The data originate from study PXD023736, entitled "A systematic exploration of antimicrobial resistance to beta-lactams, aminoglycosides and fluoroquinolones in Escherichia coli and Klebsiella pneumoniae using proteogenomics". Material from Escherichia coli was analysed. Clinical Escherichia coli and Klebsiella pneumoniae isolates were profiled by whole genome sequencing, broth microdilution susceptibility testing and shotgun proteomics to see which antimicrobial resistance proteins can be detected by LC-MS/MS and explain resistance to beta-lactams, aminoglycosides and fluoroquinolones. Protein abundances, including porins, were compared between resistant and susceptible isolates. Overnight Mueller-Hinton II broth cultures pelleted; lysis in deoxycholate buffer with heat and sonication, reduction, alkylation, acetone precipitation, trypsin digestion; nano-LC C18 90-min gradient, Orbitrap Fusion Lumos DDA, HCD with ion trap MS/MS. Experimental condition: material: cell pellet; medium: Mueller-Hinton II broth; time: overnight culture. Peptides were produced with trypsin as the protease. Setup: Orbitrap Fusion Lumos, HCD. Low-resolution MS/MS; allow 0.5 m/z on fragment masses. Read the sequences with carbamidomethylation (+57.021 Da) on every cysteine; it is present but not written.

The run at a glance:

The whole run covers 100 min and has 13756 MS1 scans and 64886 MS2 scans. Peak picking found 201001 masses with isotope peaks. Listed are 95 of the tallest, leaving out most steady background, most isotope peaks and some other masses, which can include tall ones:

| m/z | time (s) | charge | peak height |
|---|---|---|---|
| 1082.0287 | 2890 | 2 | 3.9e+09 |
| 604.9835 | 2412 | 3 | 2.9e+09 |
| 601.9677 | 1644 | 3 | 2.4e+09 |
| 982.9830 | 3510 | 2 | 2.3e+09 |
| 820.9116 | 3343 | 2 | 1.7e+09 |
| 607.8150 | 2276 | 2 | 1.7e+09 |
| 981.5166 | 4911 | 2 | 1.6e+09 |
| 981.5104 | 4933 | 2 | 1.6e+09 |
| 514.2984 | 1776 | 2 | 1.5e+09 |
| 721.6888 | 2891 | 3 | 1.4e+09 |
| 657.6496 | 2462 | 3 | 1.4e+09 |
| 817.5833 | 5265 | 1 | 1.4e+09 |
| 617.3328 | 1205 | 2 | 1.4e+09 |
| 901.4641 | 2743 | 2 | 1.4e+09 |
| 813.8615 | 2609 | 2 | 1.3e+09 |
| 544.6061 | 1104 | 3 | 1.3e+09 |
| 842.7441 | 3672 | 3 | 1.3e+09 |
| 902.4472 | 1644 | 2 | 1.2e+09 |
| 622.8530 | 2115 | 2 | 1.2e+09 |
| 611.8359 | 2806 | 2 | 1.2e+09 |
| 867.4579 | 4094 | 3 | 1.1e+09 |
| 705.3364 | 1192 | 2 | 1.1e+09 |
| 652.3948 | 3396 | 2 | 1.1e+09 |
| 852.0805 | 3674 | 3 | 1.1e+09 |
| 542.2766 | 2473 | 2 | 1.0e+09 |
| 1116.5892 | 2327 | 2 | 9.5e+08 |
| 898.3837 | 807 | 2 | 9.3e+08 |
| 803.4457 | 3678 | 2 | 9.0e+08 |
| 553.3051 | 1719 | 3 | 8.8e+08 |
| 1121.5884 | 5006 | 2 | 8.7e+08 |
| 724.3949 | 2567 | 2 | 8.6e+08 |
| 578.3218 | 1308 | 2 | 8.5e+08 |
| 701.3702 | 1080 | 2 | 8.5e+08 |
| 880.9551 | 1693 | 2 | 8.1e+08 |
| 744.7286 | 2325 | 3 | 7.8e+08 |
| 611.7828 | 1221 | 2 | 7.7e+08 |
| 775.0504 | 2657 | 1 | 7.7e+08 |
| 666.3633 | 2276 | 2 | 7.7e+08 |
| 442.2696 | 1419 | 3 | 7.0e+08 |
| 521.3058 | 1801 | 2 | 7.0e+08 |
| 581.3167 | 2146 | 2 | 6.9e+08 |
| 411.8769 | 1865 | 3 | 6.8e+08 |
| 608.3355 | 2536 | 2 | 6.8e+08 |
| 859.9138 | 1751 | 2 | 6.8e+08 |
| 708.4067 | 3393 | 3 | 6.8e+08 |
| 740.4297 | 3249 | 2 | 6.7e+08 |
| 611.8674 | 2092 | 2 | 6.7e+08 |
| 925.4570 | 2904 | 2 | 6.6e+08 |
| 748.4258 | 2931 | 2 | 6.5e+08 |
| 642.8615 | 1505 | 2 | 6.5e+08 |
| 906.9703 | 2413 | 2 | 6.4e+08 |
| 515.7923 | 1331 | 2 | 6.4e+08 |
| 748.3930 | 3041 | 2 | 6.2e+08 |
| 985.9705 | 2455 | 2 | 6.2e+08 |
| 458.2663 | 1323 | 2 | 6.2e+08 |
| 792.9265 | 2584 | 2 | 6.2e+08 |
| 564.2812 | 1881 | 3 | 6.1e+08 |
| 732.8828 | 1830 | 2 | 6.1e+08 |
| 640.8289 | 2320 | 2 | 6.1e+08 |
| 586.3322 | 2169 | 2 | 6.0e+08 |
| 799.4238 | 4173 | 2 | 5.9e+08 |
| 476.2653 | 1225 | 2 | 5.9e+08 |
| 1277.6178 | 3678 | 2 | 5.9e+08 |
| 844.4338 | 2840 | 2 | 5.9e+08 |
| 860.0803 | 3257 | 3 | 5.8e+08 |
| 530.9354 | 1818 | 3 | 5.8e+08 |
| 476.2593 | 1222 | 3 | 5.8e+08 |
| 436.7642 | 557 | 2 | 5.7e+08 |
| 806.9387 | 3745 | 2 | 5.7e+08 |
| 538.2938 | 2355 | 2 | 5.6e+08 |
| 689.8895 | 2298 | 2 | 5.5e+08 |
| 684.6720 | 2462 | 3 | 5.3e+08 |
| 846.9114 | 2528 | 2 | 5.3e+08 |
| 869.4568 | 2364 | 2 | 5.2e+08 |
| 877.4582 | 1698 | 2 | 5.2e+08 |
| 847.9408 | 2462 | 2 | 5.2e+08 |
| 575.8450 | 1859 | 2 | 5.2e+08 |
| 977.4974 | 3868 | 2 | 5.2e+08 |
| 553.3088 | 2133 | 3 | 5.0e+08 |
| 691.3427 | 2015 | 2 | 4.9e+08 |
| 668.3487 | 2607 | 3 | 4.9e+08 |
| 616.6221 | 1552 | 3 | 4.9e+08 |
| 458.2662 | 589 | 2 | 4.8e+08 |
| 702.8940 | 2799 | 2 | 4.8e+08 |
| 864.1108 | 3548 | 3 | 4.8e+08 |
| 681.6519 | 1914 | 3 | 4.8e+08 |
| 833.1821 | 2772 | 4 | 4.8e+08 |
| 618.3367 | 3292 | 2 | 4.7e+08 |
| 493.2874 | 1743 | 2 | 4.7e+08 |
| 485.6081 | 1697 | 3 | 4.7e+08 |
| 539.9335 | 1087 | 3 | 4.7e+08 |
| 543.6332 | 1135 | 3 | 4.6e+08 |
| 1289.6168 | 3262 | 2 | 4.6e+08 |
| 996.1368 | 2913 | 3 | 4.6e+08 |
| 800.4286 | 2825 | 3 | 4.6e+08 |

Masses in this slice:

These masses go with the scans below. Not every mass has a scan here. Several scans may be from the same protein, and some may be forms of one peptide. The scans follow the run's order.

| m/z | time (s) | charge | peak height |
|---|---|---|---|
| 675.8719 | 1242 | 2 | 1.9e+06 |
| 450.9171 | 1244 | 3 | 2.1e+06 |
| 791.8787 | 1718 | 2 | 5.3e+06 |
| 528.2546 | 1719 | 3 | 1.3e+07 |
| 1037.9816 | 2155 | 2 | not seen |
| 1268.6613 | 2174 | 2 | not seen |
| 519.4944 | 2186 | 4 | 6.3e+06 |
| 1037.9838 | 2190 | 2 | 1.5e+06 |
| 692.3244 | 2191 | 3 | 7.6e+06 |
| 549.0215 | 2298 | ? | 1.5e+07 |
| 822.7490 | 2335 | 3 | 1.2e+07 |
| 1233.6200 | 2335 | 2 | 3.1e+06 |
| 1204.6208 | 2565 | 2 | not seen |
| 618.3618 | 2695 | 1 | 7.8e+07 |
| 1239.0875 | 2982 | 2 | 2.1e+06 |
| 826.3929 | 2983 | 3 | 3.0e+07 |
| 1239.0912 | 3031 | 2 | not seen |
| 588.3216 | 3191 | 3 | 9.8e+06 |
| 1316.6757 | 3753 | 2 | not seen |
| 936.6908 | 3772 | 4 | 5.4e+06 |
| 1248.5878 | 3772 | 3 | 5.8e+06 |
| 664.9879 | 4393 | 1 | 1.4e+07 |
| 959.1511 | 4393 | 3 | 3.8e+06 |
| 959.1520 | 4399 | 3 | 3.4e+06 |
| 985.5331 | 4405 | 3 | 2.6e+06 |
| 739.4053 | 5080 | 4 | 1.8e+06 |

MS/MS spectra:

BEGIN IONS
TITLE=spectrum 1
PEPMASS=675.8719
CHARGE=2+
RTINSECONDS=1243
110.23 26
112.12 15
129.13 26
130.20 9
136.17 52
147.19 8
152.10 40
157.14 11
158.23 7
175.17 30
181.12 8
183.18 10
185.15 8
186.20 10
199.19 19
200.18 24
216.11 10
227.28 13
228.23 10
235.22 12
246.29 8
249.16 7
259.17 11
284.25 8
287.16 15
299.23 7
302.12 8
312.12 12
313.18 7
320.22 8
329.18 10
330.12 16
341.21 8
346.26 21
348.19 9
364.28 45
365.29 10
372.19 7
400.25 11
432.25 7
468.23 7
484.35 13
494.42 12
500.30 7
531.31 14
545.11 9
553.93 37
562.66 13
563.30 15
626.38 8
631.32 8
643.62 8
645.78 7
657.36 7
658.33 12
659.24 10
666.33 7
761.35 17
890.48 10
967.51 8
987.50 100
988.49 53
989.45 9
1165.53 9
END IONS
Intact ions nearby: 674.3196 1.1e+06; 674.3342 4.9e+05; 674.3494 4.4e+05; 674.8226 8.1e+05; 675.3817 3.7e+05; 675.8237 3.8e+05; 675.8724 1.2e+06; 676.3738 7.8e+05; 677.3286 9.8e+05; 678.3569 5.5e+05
Likeliest peptide: LLHPETEAALTR
Estimated confidence: near certain
Other contenders: none
Protein: DNA-binding transcriptional regulator NtrC (glnG, P0AFB9)
What each peak is:
110.23 immonium H
157.14 y1-18
175.17 y1
199.19 a2
227.28 b2
259.17 y2-17
346.26 b3-18
364.28 b3
365.29 b3 M+1
494.42 y9^2+
531.31 y5
553.93 y10-18^2+
761.35 y7
890.48 y8
987.50 y9
988.49 y9 M+1

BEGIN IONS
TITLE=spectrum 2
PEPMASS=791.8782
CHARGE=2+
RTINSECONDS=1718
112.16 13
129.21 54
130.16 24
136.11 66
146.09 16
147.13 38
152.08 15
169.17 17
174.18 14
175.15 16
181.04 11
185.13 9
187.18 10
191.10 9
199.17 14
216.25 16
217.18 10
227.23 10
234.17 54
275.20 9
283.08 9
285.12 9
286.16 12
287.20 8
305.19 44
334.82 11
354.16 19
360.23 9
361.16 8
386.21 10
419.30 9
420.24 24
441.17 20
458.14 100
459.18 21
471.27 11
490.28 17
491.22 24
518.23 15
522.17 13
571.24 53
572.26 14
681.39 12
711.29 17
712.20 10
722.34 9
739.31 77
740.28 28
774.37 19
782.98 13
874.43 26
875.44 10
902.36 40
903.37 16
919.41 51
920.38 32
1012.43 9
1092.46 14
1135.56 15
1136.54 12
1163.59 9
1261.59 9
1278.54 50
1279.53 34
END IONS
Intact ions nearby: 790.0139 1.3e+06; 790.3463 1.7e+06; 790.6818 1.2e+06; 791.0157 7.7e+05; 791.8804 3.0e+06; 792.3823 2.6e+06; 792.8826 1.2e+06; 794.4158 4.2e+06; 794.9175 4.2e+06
Likeliest peptide: REGDLPAYW[Trp->Kynurenin]ADASK
Estimated confidence: very likely
Other contenders: none
Protein: UDP-glucose 4-epimerase (galE, P09147)
What each peak is:
129.21 a1 or y1-18
136.11 immonium Y
147.13 y1
234.17 y2
286.16 b2
305.19 y3
420.24 y4
441.17 b4-17
458.14 b4
459.18 b4 M+1
491.22 y5
571.24 b5
572.26 b5 M+1
681.39 y6
722.34 b7-17
739.31 b7
740.28 b7 M+1
782.98 parent-18^2+
874.43 a8
902.36 b8
903.37 b8 M+1
1012.43 y9
1092.46 b9
1135.56 a10
1163.59 b10
1261.59 b11-17
1278.54 b11
1279.53 b11 M+1

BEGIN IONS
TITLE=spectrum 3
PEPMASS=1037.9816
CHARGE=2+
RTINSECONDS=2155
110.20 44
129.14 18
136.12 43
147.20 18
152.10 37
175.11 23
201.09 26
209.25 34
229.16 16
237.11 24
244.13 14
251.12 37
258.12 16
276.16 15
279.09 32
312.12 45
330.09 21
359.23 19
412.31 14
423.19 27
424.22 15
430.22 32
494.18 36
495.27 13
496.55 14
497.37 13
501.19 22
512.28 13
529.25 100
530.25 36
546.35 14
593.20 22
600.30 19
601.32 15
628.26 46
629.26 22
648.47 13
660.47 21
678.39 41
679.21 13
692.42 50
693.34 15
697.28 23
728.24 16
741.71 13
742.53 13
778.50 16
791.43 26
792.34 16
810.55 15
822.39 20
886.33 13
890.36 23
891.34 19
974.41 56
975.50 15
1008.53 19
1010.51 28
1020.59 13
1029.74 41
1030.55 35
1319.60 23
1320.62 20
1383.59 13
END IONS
Likeliest peptide: DYIHVM[Oxidation]DLADGHVVAM[Oxidation]EK
Estimated confidence: near certain
Other contenders: none
Protein: UDP-glucose 4-epimerase (galE, P09147)
What each peak is:
110.20 immonium H
129.14 y1-18
136.12 immonium Y
147.20 y1
251.12 a2
258.12 y2-18
276.16 y2
279.09 b2
423.19 y3
494.18 y4
495.27 y4 M+1
501.19 a4 or y9^2+
529.25 b4
530.25 b4 M+1
593.20 y5
600.30 a5
628.26 b5
629.26 b5 M+1
692.42 y6
693.34 y6 M+1
791.43 b14^2+
886.33 y8
890.36 b7
1383.59 b12

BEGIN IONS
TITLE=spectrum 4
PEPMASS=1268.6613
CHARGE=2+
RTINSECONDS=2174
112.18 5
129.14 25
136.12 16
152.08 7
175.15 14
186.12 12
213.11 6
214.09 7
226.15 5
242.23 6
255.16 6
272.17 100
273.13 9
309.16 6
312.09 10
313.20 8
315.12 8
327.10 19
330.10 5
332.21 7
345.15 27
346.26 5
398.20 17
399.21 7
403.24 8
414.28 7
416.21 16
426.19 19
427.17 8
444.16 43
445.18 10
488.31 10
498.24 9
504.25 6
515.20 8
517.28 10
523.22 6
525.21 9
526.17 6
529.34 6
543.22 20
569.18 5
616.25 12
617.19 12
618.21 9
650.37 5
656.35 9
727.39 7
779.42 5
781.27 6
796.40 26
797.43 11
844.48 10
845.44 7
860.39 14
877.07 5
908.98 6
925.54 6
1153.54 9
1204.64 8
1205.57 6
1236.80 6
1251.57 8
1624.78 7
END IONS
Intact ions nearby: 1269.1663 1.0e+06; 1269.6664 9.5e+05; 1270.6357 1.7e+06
Likeliest peptide: ETNVVLKPGM[Oxidation]TFTIEPM[Oxidation]VNAGKK
Estimated confidence: near certain
Other contenders: none
Protein: Methionine aminopeptidase (map, P0AE20)
What each peak is:
129.14 y1-18
213.11 b2-18
315.12 y3-17
327.10 b3-18
332.21 y3
345.15 b3
403.24 y4
416.21 a4
426.19 b4-18
444.16 b4
445.18 b4 M+1
515.20 a5
517.28 y5
525.21 b5-18
543.22 b5
616.25 y6
656.35 b6
860.39 y8
877.07 y16^2+
1153.54 y21^2+

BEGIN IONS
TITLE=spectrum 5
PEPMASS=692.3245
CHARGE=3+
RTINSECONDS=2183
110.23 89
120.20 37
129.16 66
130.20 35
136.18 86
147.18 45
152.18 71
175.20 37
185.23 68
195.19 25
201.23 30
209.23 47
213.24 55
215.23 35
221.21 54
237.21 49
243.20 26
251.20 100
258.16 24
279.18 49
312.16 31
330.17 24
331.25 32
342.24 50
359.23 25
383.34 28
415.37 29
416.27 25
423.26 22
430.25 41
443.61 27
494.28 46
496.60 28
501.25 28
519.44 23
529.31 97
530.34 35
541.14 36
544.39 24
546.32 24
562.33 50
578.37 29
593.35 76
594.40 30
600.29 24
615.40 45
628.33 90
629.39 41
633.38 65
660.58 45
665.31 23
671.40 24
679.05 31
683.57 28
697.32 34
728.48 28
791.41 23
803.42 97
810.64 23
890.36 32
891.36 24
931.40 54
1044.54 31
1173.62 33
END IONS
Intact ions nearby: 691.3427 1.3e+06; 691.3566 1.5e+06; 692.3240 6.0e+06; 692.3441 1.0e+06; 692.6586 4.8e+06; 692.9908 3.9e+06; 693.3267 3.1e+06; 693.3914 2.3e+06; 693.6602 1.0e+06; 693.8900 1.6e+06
The same neutral mass as scan 3, in a different charge state and at about the same time. Recurring here: scan 3's b4, b5, b7, b14^2+, y1, y3, y4 and y5.
Likeliest peptide: DYIHVM[Oxidation]DLADGHVVAM[Oxidation]EK
Estimated confidence: near certain
Other contenders: none
Protein: UDP-glucose 4-epimerase (galE, P09147)
What each peak is:
110.23 immonium H
129.16 y1-18
136.18 immonium Y
147.18 y1
251.20 a2
258.16 y2-18
279.18 b2
415.37 y7^2+
423.26 y3
494.28 y4
501.25 y9^2+
529.31 b4
530.34 b4 M+1
562.33 y15^3+
593.35 y5
594.40 y5 M+1
628.33 b5
629.39 b5 M+1
683.57 b12-18^2+
791.41 b14^2+
890.36 b7

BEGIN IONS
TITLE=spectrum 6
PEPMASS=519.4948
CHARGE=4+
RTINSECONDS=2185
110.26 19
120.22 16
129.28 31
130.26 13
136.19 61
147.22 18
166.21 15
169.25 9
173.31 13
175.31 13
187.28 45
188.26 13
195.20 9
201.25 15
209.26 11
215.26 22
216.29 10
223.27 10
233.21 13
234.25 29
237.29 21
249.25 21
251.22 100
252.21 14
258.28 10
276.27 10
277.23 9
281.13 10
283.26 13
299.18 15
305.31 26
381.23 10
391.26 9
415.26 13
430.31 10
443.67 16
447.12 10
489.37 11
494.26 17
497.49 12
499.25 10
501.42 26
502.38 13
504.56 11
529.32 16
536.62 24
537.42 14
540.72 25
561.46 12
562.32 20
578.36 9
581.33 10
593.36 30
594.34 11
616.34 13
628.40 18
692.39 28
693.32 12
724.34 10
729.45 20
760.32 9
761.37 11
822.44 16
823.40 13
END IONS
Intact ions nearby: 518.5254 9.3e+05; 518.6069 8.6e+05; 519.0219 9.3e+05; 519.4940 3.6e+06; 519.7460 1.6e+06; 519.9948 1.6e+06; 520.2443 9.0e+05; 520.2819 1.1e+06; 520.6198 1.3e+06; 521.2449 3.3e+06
The same neutral mass as scan 3, in a different charge state and at about the same time. Recurring here: that scan's b4, b5, y1, y2, y4, y5 and y6.
Likeliest peptide: DYIHVM[Oxidation]DLADGHVVAM[Oxidation]EK
Estimated confidence: near certain
Other contenders: none
Protein: UDP-glucose 4-epimerase (galE, P09147)
What each peak is:
110.26 immonium H
129.28 y1-18
136.19 immonium Y
147.22 y1
251.22 a2
276.27 y2
494.26 y4
501.42 y9^2+
529.32 b4
593.36 y5
594.34 y5 M+1
628.40 b5
692.39 y6
693.32 y6 M+1
724.34 y13^2+

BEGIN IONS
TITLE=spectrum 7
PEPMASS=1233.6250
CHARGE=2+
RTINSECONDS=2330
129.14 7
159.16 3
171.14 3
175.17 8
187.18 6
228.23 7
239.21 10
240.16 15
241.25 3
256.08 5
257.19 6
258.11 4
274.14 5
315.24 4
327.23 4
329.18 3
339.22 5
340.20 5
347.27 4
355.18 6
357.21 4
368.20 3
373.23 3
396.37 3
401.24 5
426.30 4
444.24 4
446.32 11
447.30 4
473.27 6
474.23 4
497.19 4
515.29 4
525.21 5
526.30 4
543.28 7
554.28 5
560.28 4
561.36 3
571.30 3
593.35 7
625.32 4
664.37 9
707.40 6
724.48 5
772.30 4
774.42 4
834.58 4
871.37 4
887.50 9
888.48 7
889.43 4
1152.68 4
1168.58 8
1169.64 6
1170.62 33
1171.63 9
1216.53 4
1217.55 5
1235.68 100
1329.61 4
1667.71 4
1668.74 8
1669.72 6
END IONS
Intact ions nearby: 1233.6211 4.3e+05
Likeliest peptide: AVGESVQKPLEYYDNNVNGTLR
Estimated confidence: very likely
Other contenders: none
Protein: UDP-glucose 4-epimerase (galE, P09147)
What each peak is:
171.14 b2
175.17 y1
228.23 b3
329.18 a4
339.22 b4-18
357.21 b4
426.30 b5-18
444.24 b5
446.32 y4
447.30 y4 M+1
515.29 a6
525.21 b6-18
560.28 y5
834.58 y14^2+
887.50 y8

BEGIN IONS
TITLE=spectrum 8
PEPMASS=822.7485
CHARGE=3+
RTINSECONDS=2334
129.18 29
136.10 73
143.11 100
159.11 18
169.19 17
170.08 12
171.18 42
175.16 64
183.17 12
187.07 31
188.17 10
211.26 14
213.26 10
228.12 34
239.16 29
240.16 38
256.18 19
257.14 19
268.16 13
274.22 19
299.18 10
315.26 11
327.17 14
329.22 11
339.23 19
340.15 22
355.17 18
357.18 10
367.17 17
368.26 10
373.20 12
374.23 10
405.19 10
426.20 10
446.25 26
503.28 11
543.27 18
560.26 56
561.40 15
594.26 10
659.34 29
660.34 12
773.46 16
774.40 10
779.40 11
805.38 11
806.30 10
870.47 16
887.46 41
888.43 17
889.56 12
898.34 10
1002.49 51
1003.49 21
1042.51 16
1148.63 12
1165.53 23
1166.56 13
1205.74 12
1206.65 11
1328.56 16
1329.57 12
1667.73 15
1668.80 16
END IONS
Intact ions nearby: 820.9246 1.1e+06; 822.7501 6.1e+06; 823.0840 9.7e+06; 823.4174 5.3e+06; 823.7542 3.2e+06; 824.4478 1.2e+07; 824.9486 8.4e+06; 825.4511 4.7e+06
The same neutral mass as scan 7, in a different charge state and at about the same time. Shared peaks include that scan's b2, b3, b4, y1, y4, y5 and y8.
Likeliest peptide: AVGESVQKPLEYYDNNVNGTLR
Estimated confidence: near certain
Other contenders: none
Protein: UDP-glucose 4-epimerase (galE, P09147)
What each peak is:
136.10 immonium Y
143.11 a2
171.18 b2
175.16 y1
228.12 b3
339.23 b4-18
357.18 b4
426.20 b5-18
446.25 y4
543.27 b6
560.26 y5
561.40 y5 M+1
659.34 y6
660.34 y6 M+1
773.46 y7
774.40 y7 M+1
870.47 y8-17
887.46 y8
888.43 y8 M+1
898.34 y15^2+
1002.49 y9
1003.49 y9 M+1
1148.63 y20^2+
1165.53 y10
1166.56 y10 M+1
1328.56 y11
1329.57 y11 M+1
1667.73 y14
1668.80 y14 M+1

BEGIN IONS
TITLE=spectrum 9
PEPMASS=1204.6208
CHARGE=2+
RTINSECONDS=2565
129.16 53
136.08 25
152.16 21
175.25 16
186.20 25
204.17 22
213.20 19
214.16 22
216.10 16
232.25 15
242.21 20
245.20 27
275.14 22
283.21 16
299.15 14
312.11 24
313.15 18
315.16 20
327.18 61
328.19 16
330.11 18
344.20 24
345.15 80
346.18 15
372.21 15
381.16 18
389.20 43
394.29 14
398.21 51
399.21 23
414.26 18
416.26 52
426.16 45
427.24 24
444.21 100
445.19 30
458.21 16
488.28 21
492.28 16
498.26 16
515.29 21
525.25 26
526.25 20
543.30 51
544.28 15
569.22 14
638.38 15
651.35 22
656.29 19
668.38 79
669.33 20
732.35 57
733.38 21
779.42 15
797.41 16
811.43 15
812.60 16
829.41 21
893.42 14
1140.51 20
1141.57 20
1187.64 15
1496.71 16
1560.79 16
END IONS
Against scan 4, the neutral mass is about 128.08 Da lighter. Shared peaks include scan 4's b3, b4, b5 and b6. Shifted by that mass: that scan's y3 to 204.17 (y2 here), y4 to 275.14 (y3 here), y5 to 389.20 (y4 here), y6 to 488.28 (y5 here), y8 to 732.35 (y7 here).
Likeliest peptide: ETNVVLKPGM[Oxidation]TFTIEPM[Oxidation]VNAGK
Estimated confidence: very likely
Other contenders: none
Protein: Methionine aminopeptidase (map, P0AE20)
What each peak is:
129.16 y1-18
204.17 y2
213.20 b2-18
275.14 y3
327.18 b3-18
345.15 b3
372.21 y4-17
389.20 y4
416.26 a4
426.16 b4-18
444.21 b4
445.19 b4 M+1
488.28 y5
515.29 a5
525.25 b5-18
543.30 b5
544.28 b5 M+1
638.38 b6-18
656.29 b6
732.35 y7
733.38 y7 M+1

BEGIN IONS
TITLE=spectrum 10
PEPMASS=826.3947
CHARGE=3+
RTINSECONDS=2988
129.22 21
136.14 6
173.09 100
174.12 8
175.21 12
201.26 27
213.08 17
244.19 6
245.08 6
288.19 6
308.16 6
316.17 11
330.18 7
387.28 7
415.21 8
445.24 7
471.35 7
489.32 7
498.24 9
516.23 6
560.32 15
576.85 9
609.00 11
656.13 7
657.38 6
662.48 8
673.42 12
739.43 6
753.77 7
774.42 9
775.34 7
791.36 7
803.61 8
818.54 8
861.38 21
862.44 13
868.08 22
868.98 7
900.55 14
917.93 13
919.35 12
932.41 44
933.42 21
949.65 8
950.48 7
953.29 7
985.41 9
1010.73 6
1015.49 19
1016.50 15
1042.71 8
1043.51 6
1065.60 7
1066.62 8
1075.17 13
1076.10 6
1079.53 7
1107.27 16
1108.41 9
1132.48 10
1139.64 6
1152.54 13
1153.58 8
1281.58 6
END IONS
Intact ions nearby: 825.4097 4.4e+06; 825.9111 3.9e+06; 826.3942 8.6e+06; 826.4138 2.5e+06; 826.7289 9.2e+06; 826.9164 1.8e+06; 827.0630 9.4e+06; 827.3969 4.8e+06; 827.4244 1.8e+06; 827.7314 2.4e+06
Likeliest peptide: TVEDAVKEM[Oxidation]LEHM[Oxidation]ASTLAQGER
Estimated confidence: near certain
Other contenders: none
Protein: Integration host factor subunit beta (ihfB, P0A6Y3)
What each peak is:
173.09 a2
175.21 y1
201.26 b2
330.18 b3
445.24 b4
471.35 y4-18
489.32 y4
498.24 b5-18
516.23 b5
560.32 y5
609.00 y11^2+
673.42 y6
774.42 y7
803.61 y14^2+
861.38 y8
862.44 y8 M+1
868.08 y15^2+
932.41 y9
933.42 y9 M+1
1065.60 y19-18^2+
1079.53 y10
1132.48 b10

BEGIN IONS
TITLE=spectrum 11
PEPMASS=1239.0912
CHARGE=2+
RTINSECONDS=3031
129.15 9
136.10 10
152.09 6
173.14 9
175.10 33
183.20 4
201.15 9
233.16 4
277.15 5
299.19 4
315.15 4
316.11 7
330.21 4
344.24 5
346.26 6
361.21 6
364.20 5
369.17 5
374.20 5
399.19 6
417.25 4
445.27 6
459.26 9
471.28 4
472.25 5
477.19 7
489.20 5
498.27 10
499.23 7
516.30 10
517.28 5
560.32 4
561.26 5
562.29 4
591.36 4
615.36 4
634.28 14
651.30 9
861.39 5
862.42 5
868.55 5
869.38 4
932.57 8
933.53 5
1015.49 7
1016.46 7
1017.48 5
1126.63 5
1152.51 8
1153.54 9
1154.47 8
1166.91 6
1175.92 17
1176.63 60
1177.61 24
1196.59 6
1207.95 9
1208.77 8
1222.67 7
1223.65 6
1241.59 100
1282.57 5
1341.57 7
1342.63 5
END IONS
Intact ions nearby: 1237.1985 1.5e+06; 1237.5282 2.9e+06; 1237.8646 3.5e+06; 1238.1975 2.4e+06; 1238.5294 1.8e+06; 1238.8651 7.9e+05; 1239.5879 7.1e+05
Same neutral mass as scan 10, in a different charge state. The peaks in common include scan 10's b3, b4, b5, y1, y4, y5, y8 and y9.
Likeliest peptide: TVEDAVKEM[Oxidation]LEHM[Oxidation]ASTLAQGER
Estimated confidence: near certain
Other contenders: none
Protein: Integration host factor subunit beta (ihfB, P0A6Y3)
What each peak is:
173.14 a2
175.10 y1
183.20 b2-18
201.15 b2
330.21 b3
344.24 y3-17
361.21 y3
417.25 a4
445.27 b4
471.28 y4-18
472.25 y4-17
489.20 y4
498.27 b5-18
516.30 b5
560.32 y5
615.36 b6
861.39 y8
932.57 y9
933.53 y9 M+1

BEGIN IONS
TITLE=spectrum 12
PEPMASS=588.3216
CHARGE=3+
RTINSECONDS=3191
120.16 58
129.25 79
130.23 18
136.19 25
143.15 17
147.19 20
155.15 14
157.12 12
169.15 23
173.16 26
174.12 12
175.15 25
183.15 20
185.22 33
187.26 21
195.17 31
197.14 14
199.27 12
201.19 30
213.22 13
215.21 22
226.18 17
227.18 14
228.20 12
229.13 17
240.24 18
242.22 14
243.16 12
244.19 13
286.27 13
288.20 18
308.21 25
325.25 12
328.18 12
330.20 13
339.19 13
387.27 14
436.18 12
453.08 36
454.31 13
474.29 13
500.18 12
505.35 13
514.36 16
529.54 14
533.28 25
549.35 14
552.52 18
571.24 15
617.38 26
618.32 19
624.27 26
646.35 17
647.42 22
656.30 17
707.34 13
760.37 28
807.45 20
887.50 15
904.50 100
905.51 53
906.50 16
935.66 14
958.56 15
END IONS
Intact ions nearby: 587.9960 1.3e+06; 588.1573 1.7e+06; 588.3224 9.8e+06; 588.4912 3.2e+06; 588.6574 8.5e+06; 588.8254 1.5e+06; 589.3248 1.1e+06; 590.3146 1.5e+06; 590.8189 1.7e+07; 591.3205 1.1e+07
Likeliest peptide: GHIPGALNVPW[Trp->Kynurenin]TELVR
Estimated confidence: very likely
Other contenders: none
Protein: 3-mercaptopyruvate sulfurtransferase (sseA, P58388)
What each peak is:
157.12 y1-18
175.15 y1
195.17 b2
308.21 b3
387.27 y3
453.08 y7^2+
505.35 a6
533.28 b6
617.38 y5
624.27 b12^2+
646.35 b7
760.37 b8
807.45 y6
887.50 y7-17
904.50 y7
905.51 y7 M+1

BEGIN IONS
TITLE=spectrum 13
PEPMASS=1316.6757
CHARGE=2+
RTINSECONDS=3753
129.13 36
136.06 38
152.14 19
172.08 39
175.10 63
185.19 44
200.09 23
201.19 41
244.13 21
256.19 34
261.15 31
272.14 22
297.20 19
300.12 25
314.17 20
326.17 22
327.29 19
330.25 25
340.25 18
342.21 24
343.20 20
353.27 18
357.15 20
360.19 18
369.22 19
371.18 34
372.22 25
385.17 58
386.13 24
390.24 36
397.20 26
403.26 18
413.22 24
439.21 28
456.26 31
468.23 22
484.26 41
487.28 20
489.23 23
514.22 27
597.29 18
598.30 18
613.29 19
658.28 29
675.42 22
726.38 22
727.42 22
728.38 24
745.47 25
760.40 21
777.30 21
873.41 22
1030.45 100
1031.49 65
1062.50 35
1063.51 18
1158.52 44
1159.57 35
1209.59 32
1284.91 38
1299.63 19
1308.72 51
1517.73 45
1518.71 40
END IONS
Likeliest peptide: LAAEVLEM[Oxidation]IEPYVKPGVSTGELDR
Estimated confidence: near certain
Other contenders: none
Protein: Methionine aminopeptidase (map, P0AE20)
What each peak is:
136.06 immonium Y
175.10 y1
185.19 b2
256.19 b3
272.14 y2-18
357.15 a4
385.17 b4
403.26 y3
456.26 a5
484.26 b5
514.22 y4-18
597.29 b6
726.38 b7
760.40 y7-17
777.30 y7
873.41 b8
1030.45 y10
1031.49 y10 M+1
1158.52 y11
1159.57 y11 M+1
1517.73 y14
1518.71 y14 M+1

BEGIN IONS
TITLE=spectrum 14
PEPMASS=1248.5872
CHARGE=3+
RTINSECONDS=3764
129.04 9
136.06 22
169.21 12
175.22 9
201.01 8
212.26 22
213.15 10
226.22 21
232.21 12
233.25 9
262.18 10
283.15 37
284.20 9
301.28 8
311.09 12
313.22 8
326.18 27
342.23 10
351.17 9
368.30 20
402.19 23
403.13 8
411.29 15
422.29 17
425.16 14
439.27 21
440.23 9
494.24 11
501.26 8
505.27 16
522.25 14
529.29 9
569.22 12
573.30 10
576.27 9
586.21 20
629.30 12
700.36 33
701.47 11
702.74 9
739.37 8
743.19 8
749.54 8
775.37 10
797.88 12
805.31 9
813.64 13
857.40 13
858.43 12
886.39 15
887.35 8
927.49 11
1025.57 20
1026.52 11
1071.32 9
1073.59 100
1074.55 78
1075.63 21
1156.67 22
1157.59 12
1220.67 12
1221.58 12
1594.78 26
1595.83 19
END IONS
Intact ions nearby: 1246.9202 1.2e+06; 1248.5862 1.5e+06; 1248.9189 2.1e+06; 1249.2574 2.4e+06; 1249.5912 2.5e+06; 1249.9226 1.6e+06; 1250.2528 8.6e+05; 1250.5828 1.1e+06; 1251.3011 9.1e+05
Likeliest peptide: YFNPVGAHPSGDM[Oxidation]GEDPQGIPNNLM[Oxidation]PYIAQVAVGR
Estimated confidence: very likely
Other contenders: none
Protein: UDP-glucose 4-epimerase (galE, P09147)
What each peak is:
136.06 immonium Y
175.22 y1
232.21 y2
283.15 a2
311.09 b2
313.22 y3-18
402.19 y4
403.13 y4 M+1
425.16 b3
494.24 a4
501.26 y5
505.27 b4-17
522.25 b4
629.30 y6
700.36 y7
701.47 y7 M+1
886.39 b8
887.35 b8 M+1
1073.59 y10
1074.55 y10 M+1
1220.67 y11

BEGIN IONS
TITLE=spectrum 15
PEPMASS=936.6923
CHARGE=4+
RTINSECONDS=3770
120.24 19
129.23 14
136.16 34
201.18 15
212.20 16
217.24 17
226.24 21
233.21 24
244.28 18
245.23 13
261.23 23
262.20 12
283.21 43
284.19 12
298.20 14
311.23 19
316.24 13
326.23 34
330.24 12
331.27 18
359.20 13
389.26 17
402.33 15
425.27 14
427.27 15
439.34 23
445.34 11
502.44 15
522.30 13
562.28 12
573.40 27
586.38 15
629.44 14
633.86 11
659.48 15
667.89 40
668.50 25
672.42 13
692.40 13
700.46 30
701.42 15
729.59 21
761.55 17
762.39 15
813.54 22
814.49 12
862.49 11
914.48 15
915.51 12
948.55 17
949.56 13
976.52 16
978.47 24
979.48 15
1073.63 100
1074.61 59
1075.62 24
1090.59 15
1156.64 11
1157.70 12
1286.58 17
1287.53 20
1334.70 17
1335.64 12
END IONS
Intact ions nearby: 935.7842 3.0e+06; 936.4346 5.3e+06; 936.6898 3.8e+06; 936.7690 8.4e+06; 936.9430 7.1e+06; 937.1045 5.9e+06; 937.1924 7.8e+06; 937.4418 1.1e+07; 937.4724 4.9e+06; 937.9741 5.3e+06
The same neutral mass as scan 14, at another charge and at about the same time. Recurring here: that scan's b2, b3, b4, y4, y6, y7 and y10.
Likeliest peptide: YFNPVGAHPSGDM[Oxidation]GEDPQGIPNNLM[Oxidation]PYIAQVAVGR
Estimated confidence: very likely
Other contenders: none
Protein: UDP-glucose 4-epimerase (galE, P09147)
What each peak is:
120.24 immonium F
136.16 immonium Y
283.21 a2
311.23 b2
331.27 y3
402.33 y4
425.27 b3
522.30 b4
629.44 y6
700.46 y7
701.42 y7 M+1
813.54 y8
814.49 y8 M+1
976.52 y9
1073.63 y10
1074.61 y10 M+1

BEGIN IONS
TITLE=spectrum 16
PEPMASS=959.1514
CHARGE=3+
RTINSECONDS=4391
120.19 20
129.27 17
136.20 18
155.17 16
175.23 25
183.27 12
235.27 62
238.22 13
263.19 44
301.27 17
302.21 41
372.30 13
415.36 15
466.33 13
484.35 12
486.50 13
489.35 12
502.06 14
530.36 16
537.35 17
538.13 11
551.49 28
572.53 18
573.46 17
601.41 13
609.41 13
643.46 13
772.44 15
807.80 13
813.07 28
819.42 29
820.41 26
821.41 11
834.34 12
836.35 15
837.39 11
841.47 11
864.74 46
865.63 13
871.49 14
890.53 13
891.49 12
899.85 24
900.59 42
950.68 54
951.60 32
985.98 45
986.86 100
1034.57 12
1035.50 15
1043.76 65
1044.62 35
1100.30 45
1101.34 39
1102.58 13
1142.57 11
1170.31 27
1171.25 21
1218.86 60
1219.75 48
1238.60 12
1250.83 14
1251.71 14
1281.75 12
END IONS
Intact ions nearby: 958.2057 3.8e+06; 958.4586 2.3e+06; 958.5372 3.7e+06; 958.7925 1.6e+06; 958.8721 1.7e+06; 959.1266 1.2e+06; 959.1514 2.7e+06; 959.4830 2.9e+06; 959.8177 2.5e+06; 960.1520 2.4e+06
Likeliest peptide: DFLPGM[Oxidation]LDATAGGVVQADEQLLESARR
Estimated confidence: near certain
Other contenders: none
Protein: Uncharacterized Nudix hydrolase YfcD (yfcD, P65558)
What each peak is:
120.19 immonium F
175.23 y1
235.27 a2
263.19 b2
489.35 y4
530.36 b5
551.49 y9^2+
601.41 y5-17
772.44 b7-18
807.80 y14^2+
834.34 y24^3+
836.35 y15^2+
864.74 y16^2+
950.68 y18^2+
985.98 y19^2+
1043.76 y20^2+
1100.30 y21^2+
1250.83 y24^2+

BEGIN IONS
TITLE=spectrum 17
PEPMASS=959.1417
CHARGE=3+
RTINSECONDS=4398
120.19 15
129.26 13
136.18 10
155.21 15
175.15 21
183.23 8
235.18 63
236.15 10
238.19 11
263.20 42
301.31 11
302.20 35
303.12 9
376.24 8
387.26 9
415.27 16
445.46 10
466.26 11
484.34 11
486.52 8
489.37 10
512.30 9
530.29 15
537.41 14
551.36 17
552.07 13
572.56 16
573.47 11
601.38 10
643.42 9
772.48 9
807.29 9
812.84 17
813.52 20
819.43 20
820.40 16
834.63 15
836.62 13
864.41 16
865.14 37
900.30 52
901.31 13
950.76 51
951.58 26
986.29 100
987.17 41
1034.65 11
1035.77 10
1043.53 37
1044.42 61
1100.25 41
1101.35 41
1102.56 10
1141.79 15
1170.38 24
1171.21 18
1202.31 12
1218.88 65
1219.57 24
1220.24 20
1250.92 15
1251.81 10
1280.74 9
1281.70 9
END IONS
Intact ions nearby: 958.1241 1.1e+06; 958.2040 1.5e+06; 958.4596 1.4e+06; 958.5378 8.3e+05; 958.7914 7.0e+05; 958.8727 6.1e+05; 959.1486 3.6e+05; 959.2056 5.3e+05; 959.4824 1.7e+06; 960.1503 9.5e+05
Same precursor as scan 16 and at about the same time. The peaks in common include scan 16's y4, y9^2+, y16^2+, y18^2+, y19^2+, y20^2+, y21^2+ and y24^2+.
Likeliest peptide: DFLPGM[Oxidation]LDATAGGVVQADEQLLESARR
Estimated confidence: near certain
Other contenders: none
Protein: Uncharacterized Nudix hydrolase YfcD (yfcD, P65558)
What each peak is:
120.19 immonium F
175.15 y1
235.18 a2
263.20 b2
376.24 b3
489.37 y4
512.30 b5-18
530.29 b5
551.36 y9^2+
601.38 y5-17
772.48 b7-18
864.41 y16^2+
900.30 y17^2+
950.76 y18^2+
986.29 y19^2+
1043.53 y20^2+
1100.25 y21^2+
1101.35 y9
1202.31 y23^2+
1250.92 y24^2+

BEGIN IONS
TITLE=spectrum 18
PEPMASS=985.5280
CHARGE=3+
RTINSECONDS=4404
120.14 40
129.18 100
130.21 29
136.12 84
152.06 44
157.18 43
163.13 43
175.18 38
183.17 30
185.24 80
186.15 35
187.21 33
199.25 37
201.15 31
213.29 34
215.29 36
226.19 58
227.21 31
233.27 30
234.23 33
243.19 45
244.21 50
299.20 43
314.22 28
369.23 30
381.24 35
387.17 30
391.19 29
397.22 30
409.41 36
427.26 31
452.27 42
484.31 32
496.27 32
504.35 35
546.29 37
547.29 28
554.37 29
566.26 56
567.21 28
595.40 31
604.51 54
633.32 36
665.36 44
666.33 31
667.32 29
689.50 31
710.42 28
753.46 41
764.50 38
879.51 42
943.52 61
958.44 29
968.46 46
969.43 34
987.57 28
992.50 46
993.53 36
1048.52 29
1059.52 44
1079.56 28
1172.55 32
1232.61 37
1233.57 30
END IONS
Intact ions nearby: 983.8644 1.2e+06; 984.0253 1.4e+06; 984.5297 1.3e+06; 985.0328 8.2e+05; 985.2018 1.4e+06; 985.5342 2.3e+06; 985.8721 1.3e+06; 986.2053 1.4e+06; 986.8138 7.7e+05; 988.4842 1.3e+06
Likeliest peptide: LANKPGVHIYNLGAGVGN[Deamidated]SVLDVVNAFSK
Estimated confidence: toss-up
Other contenders: LANKPGVHIYN[Deamidated]LGAGVGNSVLDVVNAFSK [long shot]; LANKPGVHIYNLGAGVGNSVLDVVNAFSK at M+1 [long shot]
Protein: UDP-glucose 4-epimerase (galE, P09147)
What each peak is (first sequence):
120.14 immonium F
136.12 immonium Y
157.18 a2
185.24 b2
234.23 y2
299.20 b3
381.24 y3
409.41 b8^2+
427.26 b4
452.27 y4
566.26 y5
604.51 b11^2+
665.36 y6
689.50 b13^2+
753.46 b15^2+
764.50 y7
879.51 y8
992.50 y9
993.53 y9 M+1

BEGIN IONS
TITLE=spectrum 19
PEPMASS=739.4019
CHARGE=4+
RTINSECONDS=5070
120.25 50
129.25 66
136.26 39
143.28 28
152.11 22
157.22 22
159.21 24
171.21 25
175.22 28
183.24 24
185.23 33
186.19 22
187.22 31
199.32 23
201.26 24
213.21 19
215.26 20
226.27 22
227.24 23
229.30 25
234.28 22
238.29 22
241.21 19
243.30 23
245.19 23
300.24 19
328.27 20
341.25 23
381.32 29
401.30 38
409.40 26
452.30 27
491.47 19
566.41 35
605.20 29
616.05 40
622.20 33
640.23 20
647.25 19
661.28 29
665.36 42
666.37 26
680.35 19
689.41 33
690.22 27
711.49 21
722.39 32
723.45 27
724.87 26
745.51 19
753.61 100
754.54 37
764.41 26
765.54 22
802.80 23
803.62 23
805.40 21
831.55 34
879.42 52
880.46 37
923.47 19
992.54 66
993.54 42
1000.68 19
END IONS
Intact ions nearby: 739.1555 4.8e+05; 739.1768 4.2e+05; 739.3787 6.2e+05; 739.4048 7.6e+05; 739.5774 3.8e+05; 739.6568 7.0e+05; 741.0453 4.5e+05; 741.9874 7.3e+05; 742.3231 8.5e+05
Likeliest peptide: LANKPGVHIYNLGAGVGNSVLDVVNAFSK at M+1
Estimated confidence: toss-up
Other contenders: LANKPGVHIYNLGAGVGN[Deamidated]SVLDVVNAFSK [long shot]; LANKPGVHIYN[Deamidated]LGAGVGNSVLDVVNAFSK [long shot]; LAN[Deamidated]KPGVHIYNLGAGVGNSVLDVVNAFSK [long shot]
Protein: UDP-glucose 4-epimerase (galE, P09147)
What each peak is (first sequence):
120.25 immonium F
129.25 y1-18
136.26 immonium Y
157.22 a2
185.23 b2
234.28 y2
381.32 y3
409.40 b8^2+ or b4-18
452.30 y4
566.41 y5
665.36 y6
680.35 b7
689.41 b13^2+
724.87 y14^2+ or b14^2+
753.61 y15^2+ or b15^2+
764.41 y7
831.55 b17^2+
879.42 y8
880.46 y8 M+1
992.54 y9
993.54 y9 M+1

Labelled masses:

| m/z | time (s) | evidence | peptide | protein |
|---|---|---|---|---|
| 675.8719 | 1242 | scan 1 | LLHPETEAALTR | glnG |
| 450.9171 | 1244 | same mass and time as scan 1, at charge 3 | LLHPETEAALTR | glnG |
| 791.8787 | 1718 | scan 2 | REGDLPAYW[Trp->Kynurenin]ADASK | galE |
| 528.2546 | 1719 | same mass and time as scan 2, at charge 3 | REGDLPAYW[Trp->Kynurenin]ADASK | galE |
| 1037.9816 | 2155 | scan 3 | DYIHVM[Oxidation]DLADGHVVAM[Oxidation]EK | galE |
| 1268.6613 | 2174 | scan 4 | ETNVVLKPGM[Oxidation]TFTIEPM[Oxidation]VNAGKK | map |
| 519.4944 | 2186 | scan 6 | DYIHVM[Oxidation]DLADGHVVAM[Oxidation]EK | galE |
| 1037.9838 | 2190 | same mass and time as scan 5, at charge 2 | DYIHVM[Oxidation]DLADGHVVAM[Oxidation]EK | galE |
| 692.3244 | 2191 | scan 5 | DYIHVM[Oxidation]DLADGHVVAM[Oxidation]EK | galE |
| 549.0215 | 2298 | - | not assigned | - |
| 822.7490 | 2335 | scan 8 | AVGESVQKPLEYYDNNVNGTLR | galE |
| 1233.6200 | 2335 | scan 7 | AVGESVQKPLEYYDNNVNGTLR | galE |
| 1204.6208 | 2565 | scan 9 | ETNVVLKPGM[Oxidation]TFTIEPM[Oxidation]VNAGK | map |
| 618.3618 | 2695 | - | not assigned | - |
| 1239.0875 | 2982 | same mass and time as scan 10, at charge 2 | TVEDAVKEM[Oxidation]LEHM[Oxidation]ASTLAQGER | ihfB |
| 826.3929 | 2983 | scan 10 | TVEDAVKEM[Oxidation]LEHM[Oxidation]ASTLAQGER | ihfB |
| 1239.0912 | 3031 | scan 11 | TVEDAVKEM[Oxidation]LEHM[Oxidation]ASTLAQGER | ihfB |
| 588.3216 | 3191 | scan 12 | GHIPGALNVPW[Trp->Kynurenin]TELVR | sseA |
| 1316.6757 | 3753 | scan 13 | LAAEVLEM[Oxidation]IEPYVKPGVSTGELDR | map |
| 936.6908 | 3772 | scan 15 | YFNPVGAHPSGDM[Oxidation]GEDPQGIPNNLM[Oxidation]PYIAQVAVGR | galE |
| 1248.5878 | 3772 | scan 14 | YFNPVGAHPSGDM[Oxidation]GEDPQGIPNNLM[Oxidation]PYIAQVAVGR | galE |
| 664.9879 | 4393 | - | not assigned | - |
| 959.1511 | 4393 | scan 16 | DFLPGM[Oxidation]LDATAGGVVQADEQLLESARR | yfcD |
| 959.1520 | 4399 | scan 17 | DFLPGM[Oxidation]LDATAGGVVQADEQLLESARR | yfcD |
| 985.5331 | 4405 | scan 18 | LANKPGVHIYNLGAGVGN[Deamidated]SVLDVVNAFSK (modification uncertain) | galE |
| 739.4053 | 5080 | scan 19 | LANKPGVHIYNLGAGVGNSVLDVVNAFSK at M+1 (modification uncertain) | galE |

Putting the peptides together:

- Scans 2, 3, 5, 6, 7, 8, 14, 15, 18 and 19: 5 peptides of UDP-glucose 4-epimerase (galE, P09147). These scans cover residues 85-106, 177-211, 232-278 and 292-305 of its 338 residues.
- Scans 4, 9 and 13: 3 peptides of Methionine aminopeptidase (map, P0AE20). These scans cover residues 20-43 and 190-212 of its 264 residues.